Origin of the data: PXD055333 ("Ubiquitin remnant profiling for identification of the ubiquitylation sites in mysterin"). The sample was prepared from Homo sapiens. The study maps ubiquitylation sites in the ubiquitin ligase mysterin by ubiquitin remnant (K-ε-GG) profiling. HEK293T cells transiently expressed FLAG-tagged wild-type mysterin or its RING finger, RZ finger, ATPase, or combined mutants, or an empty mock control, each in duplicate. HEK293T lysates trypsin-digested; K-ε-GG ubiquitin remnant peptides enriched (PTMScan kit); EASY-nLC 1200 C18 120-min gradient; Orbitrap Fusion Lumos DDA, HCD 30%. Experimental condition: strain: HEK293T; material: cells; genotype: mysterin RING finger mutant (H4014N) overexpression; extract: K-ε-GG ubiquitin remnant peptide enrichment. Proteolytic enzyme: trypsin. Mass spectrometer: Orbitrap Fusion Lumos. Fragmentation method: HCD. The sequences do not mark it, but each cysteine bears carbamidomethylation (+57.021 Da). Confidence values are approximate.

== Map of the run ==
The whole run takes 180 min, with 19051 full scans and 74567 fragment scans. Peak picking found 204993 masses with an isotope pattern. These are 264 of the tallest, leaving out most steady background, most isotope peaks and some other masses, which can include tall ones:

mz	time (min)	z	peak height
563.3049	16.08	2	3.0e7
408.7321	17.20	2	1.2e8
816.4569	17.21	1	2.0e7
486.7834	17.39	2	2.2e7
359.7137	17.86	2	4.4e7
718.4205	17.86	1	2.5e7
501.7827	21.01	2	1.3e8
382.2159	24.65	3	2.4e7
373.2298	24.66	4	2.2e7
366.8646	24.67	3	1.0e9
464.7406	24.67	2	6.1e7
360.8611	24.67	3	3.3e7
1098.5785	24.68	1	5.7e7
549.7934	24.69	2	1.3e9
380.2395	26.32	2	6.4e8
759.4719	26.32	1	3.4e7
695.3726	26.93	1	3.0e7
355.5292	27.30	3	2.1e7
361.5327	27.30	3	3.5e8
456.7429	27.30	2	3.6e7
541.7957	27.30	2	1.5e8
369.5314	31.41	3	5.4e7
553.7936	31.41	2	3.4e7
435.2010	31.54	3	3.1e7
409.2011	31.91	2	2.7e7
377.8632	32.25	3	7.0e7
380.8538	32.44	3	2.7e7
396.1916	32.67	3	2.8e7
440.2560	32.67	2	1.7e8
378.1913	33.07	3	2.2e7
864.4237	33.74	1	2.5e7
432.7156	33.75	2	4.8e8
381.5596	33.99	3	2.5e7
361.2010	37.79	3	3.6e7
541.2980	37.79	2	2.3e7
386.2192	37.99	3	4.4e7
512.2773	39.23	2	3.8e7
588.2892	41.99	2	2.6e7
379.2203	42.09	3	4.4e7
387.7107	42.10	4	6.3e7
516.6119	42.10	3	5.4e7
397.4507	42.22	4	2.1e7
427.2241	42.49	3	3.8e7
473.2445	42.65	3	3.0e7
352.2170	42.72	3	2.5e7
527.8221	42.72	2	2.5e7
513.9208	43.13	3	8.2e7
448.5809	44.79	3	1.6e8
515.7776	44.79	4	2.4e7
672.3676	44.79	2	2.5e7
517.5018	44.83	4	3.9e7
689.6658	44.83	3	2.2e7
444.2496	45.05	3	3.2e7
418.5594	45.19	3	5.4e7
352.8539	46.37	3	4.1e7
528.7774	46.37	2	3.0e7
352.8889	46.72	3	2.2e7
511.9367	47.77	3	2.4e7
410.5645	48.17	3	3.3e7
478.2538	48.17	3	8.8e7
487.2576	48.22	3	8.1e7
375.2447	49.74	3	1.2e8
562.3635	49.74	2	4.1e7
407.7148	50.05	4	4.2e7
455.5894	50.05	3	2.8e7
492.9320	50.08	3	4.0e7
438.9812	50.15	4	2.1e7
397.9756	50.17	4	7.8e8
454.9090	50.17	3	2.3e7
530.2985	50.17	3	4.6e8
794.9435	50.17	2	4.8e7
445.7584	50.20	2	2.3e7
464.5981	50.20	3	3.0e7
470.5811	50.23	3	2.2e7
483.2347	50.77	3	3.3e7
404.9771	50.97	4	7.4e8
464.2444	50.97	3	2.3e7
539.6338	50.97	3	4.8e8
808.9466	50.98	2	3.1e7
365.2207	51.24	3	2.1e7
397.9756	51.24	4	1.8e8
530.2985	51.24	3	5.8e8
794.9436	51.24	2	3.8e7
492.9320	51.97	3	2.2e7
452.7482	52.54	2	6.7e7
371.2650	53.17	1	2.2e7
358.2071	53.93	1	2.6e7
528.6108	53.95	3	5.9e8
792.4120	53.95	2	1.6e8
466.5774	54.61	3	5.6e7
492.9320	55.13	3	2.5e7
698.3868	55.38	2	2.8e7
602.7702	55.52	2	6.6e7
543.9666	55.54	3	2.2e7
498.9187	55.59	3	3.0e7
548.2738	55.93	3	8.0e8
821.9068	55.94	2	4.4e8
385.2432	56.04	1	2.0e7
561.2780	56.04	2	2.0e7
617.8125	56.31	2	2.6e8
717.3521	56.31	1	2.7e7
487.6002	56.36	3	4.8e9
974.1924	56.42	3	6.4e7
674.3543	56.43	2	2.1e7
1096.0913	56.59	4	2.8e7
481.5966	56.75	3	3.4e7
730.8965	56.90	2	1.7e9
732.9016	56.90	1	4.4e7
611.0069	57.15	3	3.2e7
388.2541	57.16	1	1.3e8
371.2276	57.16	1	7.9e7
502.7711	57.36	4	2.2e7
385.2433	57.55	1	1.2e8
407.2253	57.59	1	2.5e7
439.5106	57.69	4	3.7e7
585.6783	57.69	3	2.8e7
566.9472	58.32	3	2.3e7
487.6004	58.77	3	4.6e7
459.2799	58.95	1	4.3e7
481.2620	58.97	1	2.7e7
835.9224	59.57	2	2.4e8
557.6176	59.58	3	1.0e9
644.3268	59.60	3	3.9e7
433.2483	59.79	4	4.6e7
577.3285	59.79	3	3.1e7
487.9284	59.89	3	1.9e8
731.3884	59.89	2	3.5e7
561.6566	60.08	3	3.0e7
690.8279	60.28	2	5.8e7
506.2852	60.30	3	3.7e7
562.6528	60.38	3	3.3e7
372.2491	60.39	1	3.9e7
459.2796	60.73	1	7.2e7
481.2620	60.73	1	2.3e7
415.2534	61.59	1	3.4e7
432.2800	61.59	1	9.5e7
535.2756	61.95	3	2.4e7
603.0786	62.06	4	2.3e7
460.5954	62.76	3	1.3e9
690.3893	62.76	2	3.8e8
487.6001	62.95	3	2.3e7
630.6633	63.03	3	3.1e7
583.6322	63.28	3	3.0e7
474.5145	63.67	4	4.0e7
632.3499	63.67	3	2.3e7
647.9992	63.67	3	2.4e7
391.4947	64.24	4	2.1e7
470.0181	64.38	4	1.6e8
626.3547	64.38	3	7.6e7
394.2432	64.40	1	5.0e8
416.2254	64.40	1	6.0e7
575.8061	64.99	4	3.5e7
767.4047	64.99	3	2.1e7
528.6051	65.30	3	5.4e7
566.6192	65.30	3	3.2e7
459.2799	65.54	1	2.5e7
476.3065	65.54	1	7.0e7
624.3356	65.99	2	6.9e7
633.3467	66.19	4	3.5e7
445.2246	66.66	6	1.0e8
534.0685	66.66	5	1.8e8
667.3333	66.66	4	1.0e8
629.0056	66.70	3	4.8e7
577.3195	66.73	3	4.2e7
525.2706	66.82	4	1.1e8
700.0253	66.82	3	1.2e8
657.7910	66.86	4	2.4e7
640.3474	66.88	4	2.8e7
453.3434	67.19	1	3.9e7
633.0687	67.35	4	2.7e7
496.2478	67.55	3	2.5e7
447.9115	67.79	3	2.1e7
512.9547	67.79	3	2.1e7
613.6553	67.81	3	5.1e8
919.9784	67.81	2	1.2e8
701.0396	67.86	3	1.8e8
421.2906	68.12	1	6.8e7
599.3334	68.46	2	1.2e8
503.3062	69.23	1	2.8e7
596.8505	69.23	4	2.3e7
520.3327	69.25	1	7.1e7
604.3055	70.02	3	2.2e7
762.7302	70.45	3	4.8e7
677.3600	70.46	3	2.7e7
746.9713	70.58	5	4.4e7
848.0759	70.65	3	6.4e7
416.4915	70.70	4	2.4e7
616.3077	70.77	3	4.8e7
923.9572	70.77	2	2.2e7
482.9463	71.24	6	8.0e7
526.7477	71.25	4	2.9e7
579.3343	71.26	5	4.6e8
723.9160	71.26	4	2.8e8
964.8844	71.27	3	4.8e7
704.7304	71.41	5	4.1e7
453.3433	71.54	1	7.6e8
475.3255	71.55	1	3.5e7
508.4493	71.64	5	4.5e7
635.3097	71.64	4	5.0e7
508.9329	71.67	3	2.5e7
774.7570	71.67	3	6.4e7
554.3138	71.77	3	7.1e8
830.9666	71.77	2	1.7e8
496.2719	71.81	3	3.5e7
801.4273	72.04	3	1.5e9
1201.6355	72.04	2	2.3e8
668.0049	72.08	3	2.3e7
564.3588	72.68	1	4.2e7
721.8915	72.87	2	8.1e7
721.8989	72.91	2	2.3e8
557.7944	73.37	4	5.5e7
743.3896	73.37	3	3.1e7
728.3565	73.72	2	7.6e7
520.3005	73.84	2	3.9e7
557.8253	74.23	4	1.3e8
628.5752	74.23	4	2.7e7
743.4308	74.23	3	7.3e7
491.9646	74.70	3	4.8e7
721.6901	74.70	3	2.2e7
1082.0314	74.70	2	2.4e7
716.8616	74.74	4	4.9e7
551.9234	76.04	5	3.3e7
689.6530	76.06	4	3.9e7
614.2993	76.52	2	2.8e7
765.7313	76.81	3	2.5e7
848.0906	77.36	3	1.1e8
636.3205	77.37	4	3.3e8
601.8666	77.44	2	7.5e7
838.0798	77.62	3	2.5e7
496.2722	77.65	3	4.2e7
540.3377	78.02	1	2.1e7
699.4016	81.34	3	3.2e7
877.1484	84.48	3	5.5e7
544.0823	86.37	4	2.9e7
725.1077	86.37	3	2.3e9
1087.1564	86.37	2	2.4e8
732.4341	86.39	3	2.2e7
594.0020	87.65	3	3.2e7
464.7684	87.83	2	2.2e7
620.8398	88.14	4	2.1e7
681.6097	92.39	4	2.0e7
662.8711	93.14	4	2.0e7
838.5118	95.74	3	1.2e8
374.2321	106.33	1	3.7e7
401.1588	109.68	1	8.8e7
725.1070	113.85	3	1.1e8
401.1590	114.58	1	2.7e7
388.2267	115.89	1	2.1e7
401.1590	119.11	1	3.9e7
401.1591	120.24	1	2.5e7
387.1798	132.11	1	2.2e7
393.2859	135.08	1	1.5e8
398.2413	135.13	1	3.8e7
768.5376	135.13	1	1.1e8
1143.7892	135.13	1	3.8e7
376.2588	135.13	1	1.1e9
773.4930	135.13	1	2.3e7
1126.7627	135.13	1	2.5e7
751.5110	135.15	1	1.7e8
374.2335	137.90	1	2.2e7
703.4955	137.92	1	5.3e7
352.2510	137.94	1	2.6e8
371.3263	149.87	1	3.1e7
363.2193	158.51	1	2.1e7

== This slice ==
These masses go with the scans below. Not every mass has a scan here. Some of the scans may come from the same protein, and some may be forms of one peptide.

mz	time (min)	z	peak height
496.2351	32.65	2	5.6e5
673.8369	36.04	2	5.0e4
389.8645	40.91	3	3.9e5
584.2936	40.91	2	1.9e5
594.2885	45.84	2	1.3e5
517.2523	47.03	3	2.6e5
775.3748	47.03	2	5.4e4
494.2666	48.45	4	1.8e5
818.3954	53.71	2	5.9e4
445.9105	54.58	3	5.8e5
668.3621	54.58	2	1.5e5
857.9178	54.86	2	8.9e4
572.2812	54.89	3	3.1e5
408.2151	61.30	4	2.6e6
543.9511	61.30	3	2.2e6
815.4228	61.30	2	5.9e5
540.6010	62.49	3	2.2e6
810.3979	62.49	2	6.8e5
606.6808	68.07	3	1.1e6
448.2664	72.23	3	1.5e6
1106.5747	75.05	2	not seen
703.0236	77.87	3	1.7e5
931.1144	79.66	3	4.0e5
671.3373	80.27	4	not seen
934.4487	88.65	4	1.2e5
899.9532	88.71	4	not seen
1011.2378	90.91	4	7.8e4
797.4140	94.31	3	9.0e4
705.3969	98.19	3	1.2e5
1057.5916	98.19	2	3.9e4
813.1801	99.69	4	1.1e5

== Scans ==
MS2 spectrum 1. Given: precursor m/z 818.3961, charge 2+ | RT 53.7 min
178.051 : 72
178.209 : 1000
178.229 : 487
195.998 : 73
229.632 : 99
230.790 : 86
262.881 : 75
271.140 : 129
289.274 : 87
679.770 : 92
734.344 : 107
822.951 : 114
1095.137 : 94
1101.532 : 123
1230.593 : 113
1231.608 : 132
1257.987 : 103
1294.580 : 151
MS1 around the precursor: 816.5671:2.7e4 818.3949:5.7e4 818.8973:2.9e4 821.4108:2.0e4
Assigned peaks: 734.344 y6+, 1101.532 y10-CH4SO+, 1294.580 y11+
Peptide candidates:
1. VK(gg)EGM(ox)NIVEAMER (possible, 55%)

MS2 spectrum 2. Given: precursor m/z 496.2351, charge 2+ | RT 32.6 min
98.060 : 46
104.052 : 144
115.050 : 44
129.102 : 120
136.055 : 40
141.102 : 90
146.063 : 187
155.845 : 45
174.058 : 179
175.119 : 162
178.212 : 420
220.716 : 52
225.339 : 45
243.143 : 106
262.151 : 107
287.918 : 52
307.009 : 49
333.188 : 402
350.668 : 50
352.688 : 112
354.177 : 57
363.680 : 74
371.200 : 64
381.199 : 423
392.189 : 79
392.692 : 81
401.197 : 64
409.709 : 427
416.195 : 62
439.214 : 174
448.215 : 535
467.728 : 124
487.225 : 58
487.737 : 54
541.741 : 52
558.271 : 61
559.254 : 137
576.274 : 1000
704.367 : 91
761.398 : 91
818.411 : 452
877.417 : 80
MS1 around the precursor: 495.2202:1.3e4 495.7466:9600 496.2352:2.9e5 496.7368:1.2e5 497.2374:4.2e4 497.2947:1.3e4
Assigned peaks: 104.052 M immonium, 146.063 a1+, 174.058 b1+, 175.119 y1+, 262.151 y2+, 333.188 y3+, 401.197 y6-NH3++, 409.709 y6++, 416.195 b2+, 448.215 y4+, 487.225 prec-H2O++, 576.274 y5+, 818.411 y6+
Peptide candidates:
1. (ac)-MK(gg)QDASR (confident, 99%)

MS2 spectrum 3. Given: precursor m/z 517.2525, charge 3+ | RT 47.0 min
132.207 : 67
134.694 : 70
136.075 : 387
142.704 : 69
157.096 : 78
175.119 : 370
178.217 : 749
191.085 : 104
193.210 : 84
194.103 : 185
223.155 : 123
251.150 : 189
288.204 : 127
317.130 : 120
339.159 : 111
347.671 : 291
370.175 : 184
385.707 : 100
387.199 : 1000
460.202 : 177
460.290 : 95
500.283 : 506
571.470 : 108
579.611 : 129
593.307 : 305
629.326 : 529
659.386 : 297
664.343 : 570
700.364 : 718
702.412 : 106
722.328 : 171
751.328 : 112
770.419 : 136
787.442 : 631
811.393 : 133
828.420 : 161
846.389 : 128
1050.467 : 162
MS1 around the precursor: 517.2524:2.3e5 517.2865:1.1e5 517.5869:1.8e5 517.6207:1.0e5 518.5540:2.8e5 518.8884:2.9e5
Assigned peaks: 136.075 Y immonium, 157.096 b2+, 175.119 y1+, 194.103 y3++, 317.130 b3+, 370.175 y3-NH3+, 387.199 y3+, 500.283 y4+, 629.326 y5+, 700.364 y6+, 722.328 b5+, 811.393 y7-NH3+, 828.420 y7+, 1050.467 b8+
Peptide candidates:
1. VGCK(gg)YQAEIPDR (confident, 99%)

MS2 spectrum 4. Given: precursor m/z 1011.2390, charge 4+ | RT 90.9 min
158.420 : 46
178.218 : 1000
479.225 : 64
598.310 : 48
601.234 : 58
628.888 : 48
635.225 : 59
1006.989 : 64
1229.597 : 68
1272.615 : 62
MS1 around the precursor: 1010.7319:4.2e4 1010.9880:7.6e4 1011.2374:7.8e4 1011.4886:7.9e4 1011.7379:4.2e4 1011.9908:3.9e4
Assigned peaks: 479.225 y4+, 635.225 b5+, 1006.989 b17++, 1272.615 y11+
Peptide candidates:
1. FEDENFILK(gg)HTGPGILSMANAGPNTNGSQFFICTAK picked at isotope +1 (possible, 55%)

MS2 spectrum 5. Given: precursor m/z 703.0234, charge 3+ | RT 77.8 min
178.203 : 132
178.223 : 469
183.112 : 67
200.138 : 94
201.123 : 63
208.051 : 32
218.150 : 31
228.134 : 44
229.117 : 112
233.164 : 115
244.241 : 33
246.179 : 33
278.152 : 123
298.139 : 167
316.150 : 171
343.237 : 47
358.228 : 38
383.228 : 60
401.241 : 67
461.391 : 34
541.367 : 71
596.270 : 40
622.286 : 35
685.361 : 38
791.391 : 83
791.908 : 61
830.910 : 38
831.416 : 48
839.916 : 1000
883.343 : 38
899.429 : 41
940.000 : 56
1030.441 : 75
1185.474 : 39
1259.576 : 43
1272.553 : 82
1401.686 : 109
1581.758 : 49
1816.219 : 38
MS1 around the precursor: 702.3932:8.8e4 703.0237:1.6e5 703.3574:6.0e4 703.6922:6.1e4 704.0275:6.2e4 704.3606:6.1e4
Assigned peaks: 201.123 a2+, 229.117 b2+, 278.152 y2+, 298.139 b3-H2O+, 316.150 b3+, 622.286 y6+, 791.391 y13++, 830.910 y14-H2O++, 831.416 y14-H2O++ 13C, 839.916 y14++, 1030.441 y9+, 1581.758 y13+
Peptide candidates:
1. LDSLPPVIK(gg)FCTSAADMK (probable, 90%)

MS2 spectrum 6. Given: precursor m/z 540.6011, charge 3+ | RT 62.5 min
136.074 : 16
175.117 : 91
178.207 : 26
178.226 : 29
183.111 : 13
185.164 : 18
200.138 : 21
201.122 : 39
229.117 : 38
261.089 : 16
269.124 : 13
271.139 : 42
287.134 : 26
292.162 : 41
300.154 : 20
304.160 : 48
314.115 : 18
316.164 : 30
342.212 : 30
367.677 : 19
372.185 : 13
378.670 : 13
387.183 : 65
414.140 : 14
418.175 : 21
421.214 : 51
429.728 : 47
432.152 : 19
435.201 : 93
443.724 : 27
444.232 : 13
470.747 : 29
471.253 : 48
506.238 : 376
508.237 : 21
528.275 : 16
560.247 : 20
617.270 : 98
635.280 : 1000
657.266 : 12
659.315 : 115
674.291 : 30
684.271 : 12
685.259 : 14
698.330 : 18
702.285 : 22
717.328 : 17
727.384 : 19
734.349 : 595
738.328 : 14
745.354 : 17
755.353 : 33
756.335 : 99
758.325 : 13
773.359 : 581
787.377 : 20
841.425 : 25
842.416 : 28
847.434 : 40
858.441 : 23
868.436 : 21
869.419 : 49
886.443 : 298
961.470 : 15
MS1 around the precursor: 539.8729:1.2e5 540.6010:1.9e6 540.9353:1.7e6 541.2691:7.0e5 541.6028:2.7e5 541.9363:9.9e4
Assigned peaks: 175.117 y1+, 201.122 int. VE-CO, 229.117 int. VE, 261.089 int. ME, 287.134 y2-NH3+, 300.154 int. VEA, 304.160 y2+, 342.212 b2+, 367.677 y6++, 372.185 int. K(gg)E, 378.670 b6-NH3++, 387.183 b6++, 418.175 y3-NH3+, 432.152 int. EGMN, 435.201 y3+, 443.724 b7++, 471.253 b3+, 506.238 y4+, 528.275 b4+, 560.247 int. K(gg)EGM, 617.270 y5-H2O+, 635.280 y5+, 659.315 b5+, 717.328 y6-NH3+, 734.349 y6+, 755.353 b6-H2O+, 756.335 b6-NH3+, 773.359 b6+, 847.434 y7+, 858.441 a7+, 868.436 b7-H2O+, 869.419 b7-NH3+, 886.443 b7+, 961.470 y8+
Peptide candidates:
1. VK(gg)EGMNIVEAMER (confident, 99%)

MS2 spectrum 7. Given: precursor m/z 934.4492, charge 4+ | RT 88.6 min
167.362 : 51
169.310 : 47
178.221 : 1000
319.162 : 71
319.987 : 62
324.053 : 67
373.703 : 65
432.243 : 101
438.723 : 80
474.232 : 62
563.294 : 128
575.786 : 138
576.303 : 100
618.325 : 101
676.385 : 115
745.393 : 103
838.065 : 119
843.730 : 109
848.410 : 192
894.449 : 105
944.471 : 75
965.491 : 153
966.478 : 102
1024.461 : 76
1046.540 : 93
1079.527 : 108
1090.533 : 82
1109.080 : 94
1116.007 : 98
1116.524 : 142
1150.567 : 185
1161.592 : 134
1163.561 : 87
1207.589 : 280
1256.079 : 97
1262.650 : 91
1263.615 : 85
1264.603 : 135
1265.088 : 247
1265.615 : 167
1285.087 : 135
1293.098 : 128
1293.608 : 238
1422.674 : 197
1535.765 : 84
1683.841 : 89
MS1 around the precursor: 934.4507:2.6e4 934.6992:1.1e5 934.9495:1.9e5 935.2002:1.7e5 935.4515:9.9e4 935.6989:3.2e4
Assigned peaks: 319.162 y3+, 432.243 y4+, 438.723 b9-H2O++, 563.294 b6+, 575.786 b12++, 618.325 y5+, 676.385 b7+, 745.393 b8-H2O+, 848.410 y7+, 894.449 b9+, 965.491 b10+, 1079.527 b11+, 1090.533 y8+, 1150.567 b12+, 1161.592 y9+, 1207.589 b13+, 1256.079 y21-NH3++, 1262.650 y10+, 1264.603 y21++, 1293.098 y22++, 1293.608 y22++ 13C, 1422.674 y11+, 1535.765 y12+
Peptide candidates:
1. HTGPGILSMANAGPNTNGSQFFICTAK(gg)TEWLDGK (probable, 90%)

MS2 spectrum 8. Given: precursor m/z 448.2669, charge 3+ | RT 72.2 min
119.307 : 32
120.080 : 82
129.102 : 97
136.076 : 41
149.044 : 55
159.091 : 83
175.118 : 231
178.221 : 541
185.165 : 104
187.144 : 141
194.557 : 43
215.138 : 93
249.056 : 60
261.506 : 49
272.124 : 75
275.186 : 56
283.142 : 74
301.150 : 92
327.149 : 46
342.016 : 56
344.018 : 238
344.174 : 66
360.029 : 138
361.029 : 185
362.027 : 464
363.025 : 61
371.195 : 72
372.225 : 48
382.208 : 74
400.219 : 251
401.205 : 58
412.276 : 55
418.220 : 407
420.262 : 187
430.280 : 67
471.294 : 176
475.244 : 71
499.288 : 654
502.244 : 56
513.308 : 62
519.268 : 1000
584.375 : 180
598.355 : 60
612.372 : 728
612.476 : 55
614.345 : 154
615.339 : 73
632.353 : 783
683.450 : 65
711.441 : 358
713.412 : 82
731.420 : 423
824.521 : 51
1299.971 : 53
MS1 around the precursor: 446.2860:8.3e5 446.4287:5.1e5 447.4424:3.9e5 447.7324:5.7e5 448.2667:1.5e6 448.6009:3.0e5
Assigned peaks: nothing assigned
Peptide candidates: none found

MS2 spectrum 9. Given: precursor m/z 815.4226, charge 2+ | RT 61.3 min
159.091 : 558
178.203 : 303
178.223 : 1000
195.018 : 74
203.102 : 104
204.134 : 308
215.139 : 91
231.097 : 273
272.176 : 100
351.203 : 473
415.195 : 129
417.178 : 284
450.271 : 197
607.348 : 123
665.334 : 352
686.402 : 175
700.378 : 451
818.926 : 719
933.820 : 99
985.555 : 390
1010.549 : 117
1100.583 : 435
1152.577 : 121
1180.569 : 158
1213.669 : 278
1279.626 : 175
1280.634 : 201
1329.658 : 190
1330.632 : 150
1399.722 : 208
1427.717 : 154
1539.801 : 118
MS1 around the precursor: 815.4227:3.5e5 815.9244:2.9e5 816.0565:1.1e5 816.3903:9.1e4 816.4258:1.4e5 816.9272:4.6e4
Assigned peaks: 159.091 W immonium, 203.102 a2+, 204.134 y2+, 231.097 b2+, 351.203 y3+, 415.195 int. WLD, 417.178 b3+, 450.271 y4+, 607.348 y10++, 686.402 y6+, 700.378 y11++, 985.555 y8+, 1100.583 y9+, 1152.577 a9+, 1180.569 b9+, 1213.669 y10+, 1279.626 b10+, 1280.634 b10+ 13C
Peptide candidates:
1. TEWLDGK(gg)HVVFGK (confident, 99%)

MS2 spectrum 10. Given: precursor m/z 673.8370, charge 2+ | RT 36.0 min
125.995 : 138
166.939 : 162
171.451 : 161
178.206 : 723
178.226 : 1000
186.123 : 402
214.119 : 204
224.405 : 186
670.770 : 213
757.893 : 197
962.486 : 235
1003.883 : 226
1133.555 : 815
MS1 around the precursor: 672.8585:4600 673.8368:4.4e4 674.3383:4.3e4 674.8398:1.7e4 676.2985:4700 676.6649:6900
Assigned peaks: 186.123 a2+, 214.119 b2+, 962.486 y7+, 1133.555 y9+
Peptide candidates:
1. NVGNESDIK(gg)TR (possible, 60%)

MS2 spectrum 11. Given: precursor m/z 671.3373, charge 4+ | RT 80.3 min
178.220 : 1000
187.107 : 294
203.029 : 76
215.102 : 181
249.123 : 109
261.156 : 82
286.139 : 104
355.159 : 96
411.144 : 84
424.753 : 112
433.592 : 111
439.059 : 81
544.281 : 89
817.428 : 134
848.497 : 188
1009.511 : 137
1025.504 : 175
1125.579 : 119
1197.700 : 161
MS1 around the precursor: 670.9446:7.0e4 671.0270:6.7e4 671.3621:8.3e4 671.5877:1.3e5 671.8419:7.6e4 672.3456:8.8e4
Assigned peaks: 187.107 a2+, 215.102 b2+, 286.139 b3+, 817.428 y6+, 1025.504 y18++, 1125.579 y20++, 1197.700 y10+
Peptide candidates:
1. DVAFTVGEGEDHDIPIGIDK(gg)ALEK (probable, 85%)
2. DVAFTVGEGEDHDIPIGIDKALEK(gg) (unlikely, 5%)
The doubt is over which residue is modified.

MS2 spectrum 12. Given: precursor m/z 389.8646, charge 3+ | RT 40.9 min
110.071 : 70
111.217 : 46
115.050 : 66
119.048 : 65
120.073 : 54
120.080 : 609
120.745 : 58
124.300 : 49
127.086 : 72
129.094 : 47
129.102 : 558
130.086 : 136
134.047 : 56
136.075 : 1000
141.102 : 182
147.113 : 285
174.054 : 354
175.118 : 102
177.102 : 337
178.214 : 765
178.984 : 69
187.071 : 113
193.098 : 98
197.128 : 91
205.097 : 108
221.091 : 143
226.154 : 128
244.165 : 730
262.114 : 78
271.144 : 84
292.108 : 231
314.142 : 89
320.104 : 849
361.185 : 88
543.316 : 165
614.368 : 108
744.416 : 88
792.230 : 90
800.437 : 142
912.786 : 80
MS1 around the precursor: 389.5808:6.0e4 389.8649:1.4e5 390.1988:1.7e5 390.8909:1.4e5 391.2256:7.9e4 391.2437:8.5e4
Assigned peaks: 120.080 F immonium, 129.102 y1-H2O+, 130.086 y1-NH3+, 136.075 Y immonium, 147.113 y1+, 177.102 int. GF-CO, 187.071 int. GE, 193.098 a2+, 205.097 int. GF, 221.091 b2+, 226.154 y2-H2O+, 244.165 y2+, 543.316 y4+, 614.368 y5+, 800.437 y7+
Peptide candidates:
1. YGFGEAGK(gg)PK (confident, 99%)

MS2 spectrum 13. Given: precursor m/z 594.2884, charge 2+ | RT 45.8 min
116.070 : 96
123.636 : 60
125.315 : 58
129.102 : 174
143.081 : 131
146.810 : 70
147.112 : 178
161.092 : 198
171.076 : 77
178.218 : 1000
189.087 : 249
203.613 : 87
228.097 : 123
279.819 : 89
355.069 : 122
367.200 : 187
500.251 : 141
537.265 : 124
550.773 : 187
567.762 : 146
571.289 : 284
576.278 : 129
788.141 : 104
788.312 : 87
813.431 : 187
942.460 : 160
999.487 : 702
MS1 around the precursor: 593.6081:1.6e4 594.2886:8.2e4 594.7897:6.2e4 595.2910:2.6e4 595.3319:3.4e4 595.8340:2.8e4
Assigned peaks: 129.102 y1-H2O+, 147.112 y1+, 161.092 a2+, 171.076 b2-H2O+, 189.087 b2+, 228.097 b3-H2O+, 367.200 y3+, 500.251 y8++, 550.773 y9++, 571.289 y5+, 576.278 int. EK(gg)GF, 813.431 y6+, 942.460 y7+, 999.487 y8+
Peptide candidates:
1. STGEK(gg)GFGYK (confident, 99%)

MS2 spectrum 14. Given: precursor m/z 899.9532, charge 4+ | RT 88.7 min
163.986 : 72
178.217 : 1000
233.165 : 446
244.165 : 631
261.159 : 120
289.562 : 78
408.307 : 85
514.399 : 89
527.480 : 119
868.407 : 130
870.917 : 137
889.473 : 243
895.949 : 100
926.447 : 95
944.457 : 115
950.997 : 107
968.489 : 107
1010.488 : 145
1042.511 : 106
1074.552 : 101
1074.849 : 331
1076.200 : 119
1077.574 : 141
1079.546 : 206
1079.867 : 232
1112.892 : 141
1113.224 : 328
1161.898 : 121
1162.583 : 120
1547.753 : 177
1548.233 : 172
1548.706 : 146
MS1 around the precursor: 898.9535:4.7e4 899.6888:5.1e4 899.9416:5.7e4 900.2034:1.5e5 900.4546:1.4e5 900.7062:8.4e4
Assigned peaks: 233.165 a2+, 244.165 y2+, 261.159 b2+, 889.473 y8+, 950.997 y17++, 1010.488 b16-H2O++, 1112.892 y28+++, 1113.224 y28+++ 13C, 1161.898 y29+++, 1162.583 b9+
Peptide candidates:
1. LFTSDLQDK(gg)NEYKVLEGHTDFINGLVFDPK (unlikely, 35%)
2. LFTSDLQDKNEYK(gg)VLEGHTDFINGLVFDPK (unlikely, 25%)
The doubt is over which residue is modified.

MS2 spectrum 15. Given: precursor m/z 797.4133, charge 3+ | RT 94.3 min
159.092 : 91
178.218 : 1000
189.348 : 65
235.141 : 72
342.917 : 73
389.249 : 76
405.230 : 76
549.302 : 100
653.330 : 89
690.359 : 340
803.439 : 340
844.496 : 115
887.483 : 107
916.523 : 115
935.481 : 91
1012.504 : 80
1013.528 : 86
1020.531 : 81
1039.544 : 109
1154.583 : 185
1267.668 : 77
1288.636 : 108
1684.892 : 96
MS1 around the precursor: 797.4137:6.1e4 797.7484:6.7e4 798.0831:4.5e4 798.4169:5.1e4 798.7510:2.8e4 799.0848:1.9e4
Assigned peaks: 159.092 W immonium, 389.249 y3+, 690.359 y5+, 803.439 y6+, 916.523 y7+, 935.481 b16-NH3++, 1288.636 b12+
Peptide candidates:
1. NTFK(gg)VGAVAGNDWLIWDITR (probable, 90%)

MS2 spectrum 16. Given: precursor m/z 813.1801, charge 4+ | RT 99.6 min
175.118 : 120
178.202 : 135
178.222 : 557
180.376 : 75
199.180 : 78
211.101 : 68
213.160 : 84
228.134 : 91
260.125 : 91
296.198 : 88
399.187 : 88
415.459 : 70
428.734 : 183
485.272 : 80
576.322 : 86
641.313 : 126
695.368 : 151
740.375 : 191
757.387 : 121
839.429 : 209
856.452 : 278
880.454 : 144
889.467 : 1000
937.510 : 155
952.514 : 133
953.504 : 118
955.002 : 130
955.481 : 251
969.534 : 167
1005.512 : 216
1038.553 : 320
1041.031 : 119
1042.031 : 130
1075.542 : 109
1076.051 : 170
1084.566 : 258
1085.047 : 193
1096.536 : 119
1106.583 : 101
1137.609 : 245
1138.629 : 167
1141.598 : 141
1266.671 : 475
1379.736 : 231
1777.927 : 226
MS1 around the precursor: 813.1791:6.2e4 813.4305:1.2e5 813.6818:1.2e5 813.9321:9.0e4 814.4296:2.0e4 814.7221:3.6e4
Assigned peaks: nothing assigned
Peptide candidates: unknown

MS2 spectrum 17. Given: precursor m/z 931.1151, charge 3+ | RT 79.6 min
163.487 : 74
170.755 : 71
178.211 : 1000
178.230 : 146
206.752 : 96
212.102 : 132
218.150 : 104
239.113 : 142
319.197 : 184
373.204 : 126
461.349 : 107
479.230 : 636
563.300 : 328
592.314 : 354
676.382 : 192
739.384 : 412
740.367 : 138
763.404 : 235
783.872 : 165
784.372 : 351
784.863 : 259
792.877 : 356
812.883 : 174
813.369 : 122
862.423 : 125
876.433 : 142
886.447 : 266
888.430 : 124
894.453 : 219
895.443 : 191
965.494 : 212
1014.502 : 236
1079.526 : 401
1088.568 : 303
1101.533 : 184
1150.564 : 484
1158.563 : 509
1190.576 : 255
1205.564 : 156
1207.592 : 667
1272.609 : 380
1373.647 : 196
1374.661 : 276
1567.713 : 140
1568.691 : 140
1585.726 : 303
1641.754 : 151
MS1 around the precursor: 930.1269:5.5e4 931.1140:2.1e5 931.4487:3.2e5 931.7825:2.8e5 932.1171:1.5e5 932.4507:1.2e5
Relative to scan 7, this peptide measures about 943.44 Da lighter. Recurring here: scan 7's b6+, b7+, b9+, b10+, b11+, b12+ and b13+. Shifted by that mass, divided by the ion's charge: that scan's y9+ to 218.150 (y2+ here), y10+ to 319.197 (y3+ here), y11+ to 479.230 (y4+ here), y12+ to 592.314 (y5+ here), y21++ to 792.877 (y14++ here).
Assigned peaks: 212.102 int. PN, 218.150 y2+, 239.113 b2+, 319.197 y3+, 373.204 b8-H2O++, 479.230 y4+, 563.300 b6+, 592.314 y5+, 676.382 b7+, 739.384 y6+, 763.404 b8+, 783.872 y14-H2O++, 784.372 y14-NH3++, 792.877 y14++, 812.883 y15-NH3++, 876.433 b9-H2O+, 886.447 y7+, 894.453 b9+, 965.494 b10+, 1014.502 y8+, 1079.526 b11+, 1101.533 y9+, 1150.564 b12+, 1158.563 y10+, 1190.576 b13-NH3+, 1207.592 b13+, 1272.609 y11+, 1373.647 y12+, 1374.661 y12+ 13C, 1567.713 y14-NH3+, 1641.754 y15+
Peptide candidates:
1. HTGPGILSMANAGPNTNGSQFFICTAK (confident, 99%)

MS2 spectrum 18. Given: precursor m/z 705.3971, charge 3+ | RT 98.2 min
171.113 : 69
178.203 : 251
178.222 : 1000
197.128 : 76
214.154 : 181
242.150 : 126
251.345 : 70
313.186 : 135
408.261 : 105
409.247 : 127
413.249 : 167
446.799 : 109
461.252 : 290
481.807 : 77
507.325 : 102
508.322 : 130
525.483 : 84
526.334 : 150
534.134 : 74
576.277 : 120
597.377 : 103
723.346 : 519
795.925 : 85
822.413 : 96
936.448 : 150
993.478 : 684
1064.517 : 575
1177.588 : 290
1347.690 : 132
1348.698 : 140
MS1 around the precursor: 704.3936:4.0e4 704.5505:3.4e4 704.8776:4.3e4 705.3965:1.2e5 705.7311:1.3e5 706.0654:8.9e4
Assigned peaks: 171.113 int. GL, 214.154 a2+, 242.150 b2+, 313.186 b3+, 408.261 b4-H2O+, 409.247 b4-NH3+, 413.249 int. K(gg)GL, 461.252 y4+, 507.325 b5-H2O+, 526.334 int. ALVK(gg), 576.277 y5+, 723.346 y6+, 822.413 y7+, 936.448 y8+, 993.478 y9+, 1064.517 y10+, 1177.588 y11+, 1347.690 y13+, 1348.698 y13+ 13C
Peptide candidates:
1. QLALVK(gg)GLLAGNVFDWGAK (confident, 99%)

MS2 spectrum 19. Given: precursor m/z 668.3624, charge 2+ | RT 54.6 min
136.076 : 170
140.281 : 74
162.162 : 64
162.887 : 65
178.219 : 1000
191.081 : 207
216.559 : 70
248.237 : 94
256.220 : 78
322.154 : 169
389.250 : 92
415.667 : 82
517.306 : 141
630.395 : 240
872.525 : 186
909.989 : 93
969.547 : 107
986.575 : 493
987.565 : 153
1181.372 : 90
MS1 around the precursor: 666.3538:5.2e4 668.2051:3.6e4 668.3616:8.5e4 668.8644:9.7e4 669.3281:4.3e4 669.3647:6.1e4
Assigned peaks: 136.076 Y immonium, 322.154 a2+, 389.250 y3+, 517.306 y4+, 630.395 y5+, 872.525 y6+, 969.547 y7-NH3+, 986.575 y7+
Peptide candidates:
1. YWNK(gg)LQTLR (confident, 99%)

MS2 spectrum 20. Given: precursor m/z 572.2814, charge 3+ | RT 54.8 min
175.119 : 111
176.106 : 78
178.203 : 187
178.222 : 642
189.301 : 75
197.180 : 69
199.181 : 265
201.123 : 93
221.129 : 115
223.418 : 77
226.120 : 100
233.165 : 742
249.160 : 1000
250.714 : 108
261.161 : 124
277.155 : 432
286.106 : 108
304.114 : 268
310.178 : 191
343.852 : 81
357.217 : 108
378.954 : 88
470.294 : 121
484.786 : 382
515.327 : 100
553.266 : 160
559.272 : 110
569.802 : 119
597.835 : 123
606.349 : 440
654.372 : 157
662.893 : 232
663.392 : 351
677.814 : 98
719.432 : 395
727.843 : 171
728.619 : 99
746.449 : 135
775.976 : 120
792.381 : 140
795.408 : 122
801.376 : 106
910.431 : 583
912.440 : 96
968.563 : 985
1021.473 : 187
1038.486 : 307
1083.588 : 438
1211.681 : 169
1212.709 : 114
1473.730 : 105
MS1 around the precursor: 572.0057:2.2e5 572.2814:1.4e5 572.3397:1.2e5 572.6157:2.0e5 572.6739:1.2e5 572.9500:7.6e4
Assigned peaks: 233.165 a2+, 261.161 b2+, 286.106 int. TSD-H2O, 304.114 int. TSD, 310.178 y2+, 553.266 y4+, 727.843 y11++, 792.381 y12-H2O++, 795.408 y5+, 801.376 y12++, 910.431 y6+, 1021.473 y7-NH3+, 1038.486 y7+
Peptide candidates:
1. LFTSDLQDK(gg)NEYK (confident, 99%)

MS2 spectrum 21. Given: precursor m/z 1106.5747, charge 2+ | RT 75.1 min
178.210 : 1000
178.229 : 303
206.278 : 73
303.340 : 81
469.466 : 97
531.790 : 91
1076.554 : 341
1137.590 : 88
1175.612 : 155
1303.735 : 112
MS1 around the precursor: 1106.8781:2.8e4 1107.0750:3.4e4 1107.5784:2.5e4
Assigned peaks: 1076.554 y8+, 1175.612 y9+, 1303.735 y10+
Peptide candidates:
1. VSFELFADKVPK(gg)TAENFR (possible, 60%)

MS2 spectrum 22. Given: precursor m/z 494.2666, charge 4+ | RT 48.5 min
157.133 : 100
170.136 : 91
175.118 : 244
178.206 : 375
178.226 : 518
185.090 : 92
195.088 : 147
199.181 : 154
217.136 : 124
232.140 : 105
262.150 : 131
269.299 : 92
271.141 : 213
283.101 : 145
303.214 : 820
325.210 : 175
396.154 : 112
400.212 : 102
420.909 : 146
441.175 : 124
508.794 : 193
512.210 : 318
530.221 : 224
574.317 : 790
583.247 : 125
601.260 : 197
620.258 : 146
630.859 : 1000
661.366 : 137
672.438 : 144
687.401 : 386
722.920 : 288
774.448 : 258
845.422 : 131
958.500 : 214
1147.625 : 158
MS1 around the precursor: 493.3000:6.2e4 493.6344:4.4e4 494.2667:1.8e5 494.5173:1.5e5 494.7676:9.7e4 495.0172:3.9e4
Assigned peaks: 175.118 y1+, 303.214 y2+, 420.909 y9+++, 441.175 b4-H2O+, 508.794 y7++, 512.210 b5-H2O+, 530.221 b5+, 574.317 y8++, 583.247 b6-H2O+, 601.260 b6+, 630.859 y9++, 661.366 y5+, 687.401 y10++, 722.920 y11++, 774.448 y6+, 1147.625 y8+
Peptide candidates:
1. ETNNAAIIMK(gg)IDKDKR (confident, 99%)

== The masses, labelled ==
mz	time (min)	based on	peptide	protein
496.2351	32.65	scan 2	(ac)-MK(gg)QDASR	NUP37
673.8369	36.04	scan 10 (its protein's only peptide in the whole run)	NVGNESDIK(gg)TR (uncertain)	RNASEL, if the peptide is right (rests on one peptide)
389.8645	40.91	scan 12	YGFGEAGK(gg)PK	FKBP5
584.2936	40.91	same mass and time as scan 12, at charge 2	YGFGEAGK(gg)PK	FKBP5
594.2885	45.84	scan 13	STGEK(gg)GFGYK	PPIA
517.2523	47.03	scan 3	VGCK(gg)YQAEIPDR	MTA2
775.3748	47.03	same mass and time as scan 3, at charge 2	VGCK(gg)YQAEIPDR	MTA2
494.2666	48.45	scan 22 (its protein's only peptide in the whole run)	ETNNAAIIMK(gg)IDKDKR	GMFB (rests on one peptide)
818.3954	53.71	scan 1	VK(gg)EGM(ox)NIVEAMER (uncertain)	PPIA, if the peptide is right
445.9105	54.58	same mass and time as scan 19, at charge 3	YWNK(gg)LQTLR	PANK4
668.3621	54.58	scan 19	YWNK(gg)LQTLR	PANK4
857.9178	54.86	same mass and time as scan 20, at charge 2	LFTSDLQDK(gg)NEYK	NUP37
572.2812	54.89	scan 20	LFTSDLQDK(gg)NEYK	NUP37
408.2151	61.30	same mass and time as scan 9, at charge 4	TEWLDGK(gg)HVVFGK	PPIA
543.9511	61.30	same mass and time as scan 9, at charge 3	TEWLDGK(gg)HVVFGK	PPIA
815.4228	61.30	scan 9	TEWLDGK(gg)HVVFGK	PPIA
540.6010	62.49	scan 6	VK(gg)EGMNIVEAMER	PPIA
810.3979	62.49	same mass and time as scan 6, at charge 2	VK(gg)EGMNIVEAMER	PPIA
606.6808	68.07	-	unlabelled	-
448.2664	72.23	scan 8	unlabelled	-
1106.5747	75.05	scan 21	VSFELFADKVPK(gg)TAENFR (uncertain)	PPIA, if the peptide is right
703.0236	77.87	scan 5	LDSLPPVIK(gg)FCTSAADMK	NUP37
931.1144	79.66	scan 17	HTGPGILSMANAGPNTNGSQFFICTAK	PPIA
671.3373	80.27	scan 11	DVAFTVGEGEDHDIPIGIDK(gg)ALEK (site uncertain)	FKBP5
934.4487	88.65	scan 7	HTGPGILSMANAGPNTNGSQFFICTAK(gg)TEWLDGK	PPIA
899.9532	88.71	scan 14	LFTSDLQDK(gg)NEYKVLEGHTDFINGLVFDPK (only a guess)	NUP37, if the peptide is right
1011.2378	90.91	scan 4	FEDENFILK(gg)HTGPGILSMANAGPNTNGSQFFICTAK picked at isotope +1 (uncertain)	PPIA, if the peptide is right
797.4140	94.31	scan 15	NTFK(gg)VGAVAGNDWLIWDITR	NUP37
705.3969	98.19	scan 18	QLALVK(gg)GLLAGNVFDWGAK	PANK4
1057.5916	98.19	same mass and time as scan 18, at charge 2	QLALVK(gg)GLLAGNVFDWGAK	PANK4
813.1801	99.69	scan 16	unlabelled	-

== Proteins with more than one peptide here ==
- Scans 2, 5, 15 and 20: 4 peptides of Nucleoporin Nup37 (NUP37, Q8NFH4). These scans cover residues 1-7, 86-103, 106-118 and 220-239 of its 326 residues. Scan 14 may belong here too.
- Scans 6, 7, 9, 13 and 17: 5 peptides of Peptidyl-prolyl cis-trans isomerase A (PPIA, P62937). These scans cover residues 40-49 and 92-144 of its 165 residues. Scans 1, 4 and 21 may belong here too.
- Scans 11 and 12: 2 peptides of Peptidyl-prolyl cis-trans isomerase FKBP5 (FKBP5, Q13451). These scans cover residues 185-208 and 223-232 of its 457 residues.
- Scans 18 and 19: 2 peptides of 4'-phosphopantetheine phosphatase (PANK4, Q9NVE7). These scans cover residues 484-492 and 554-572 of its 773 residues.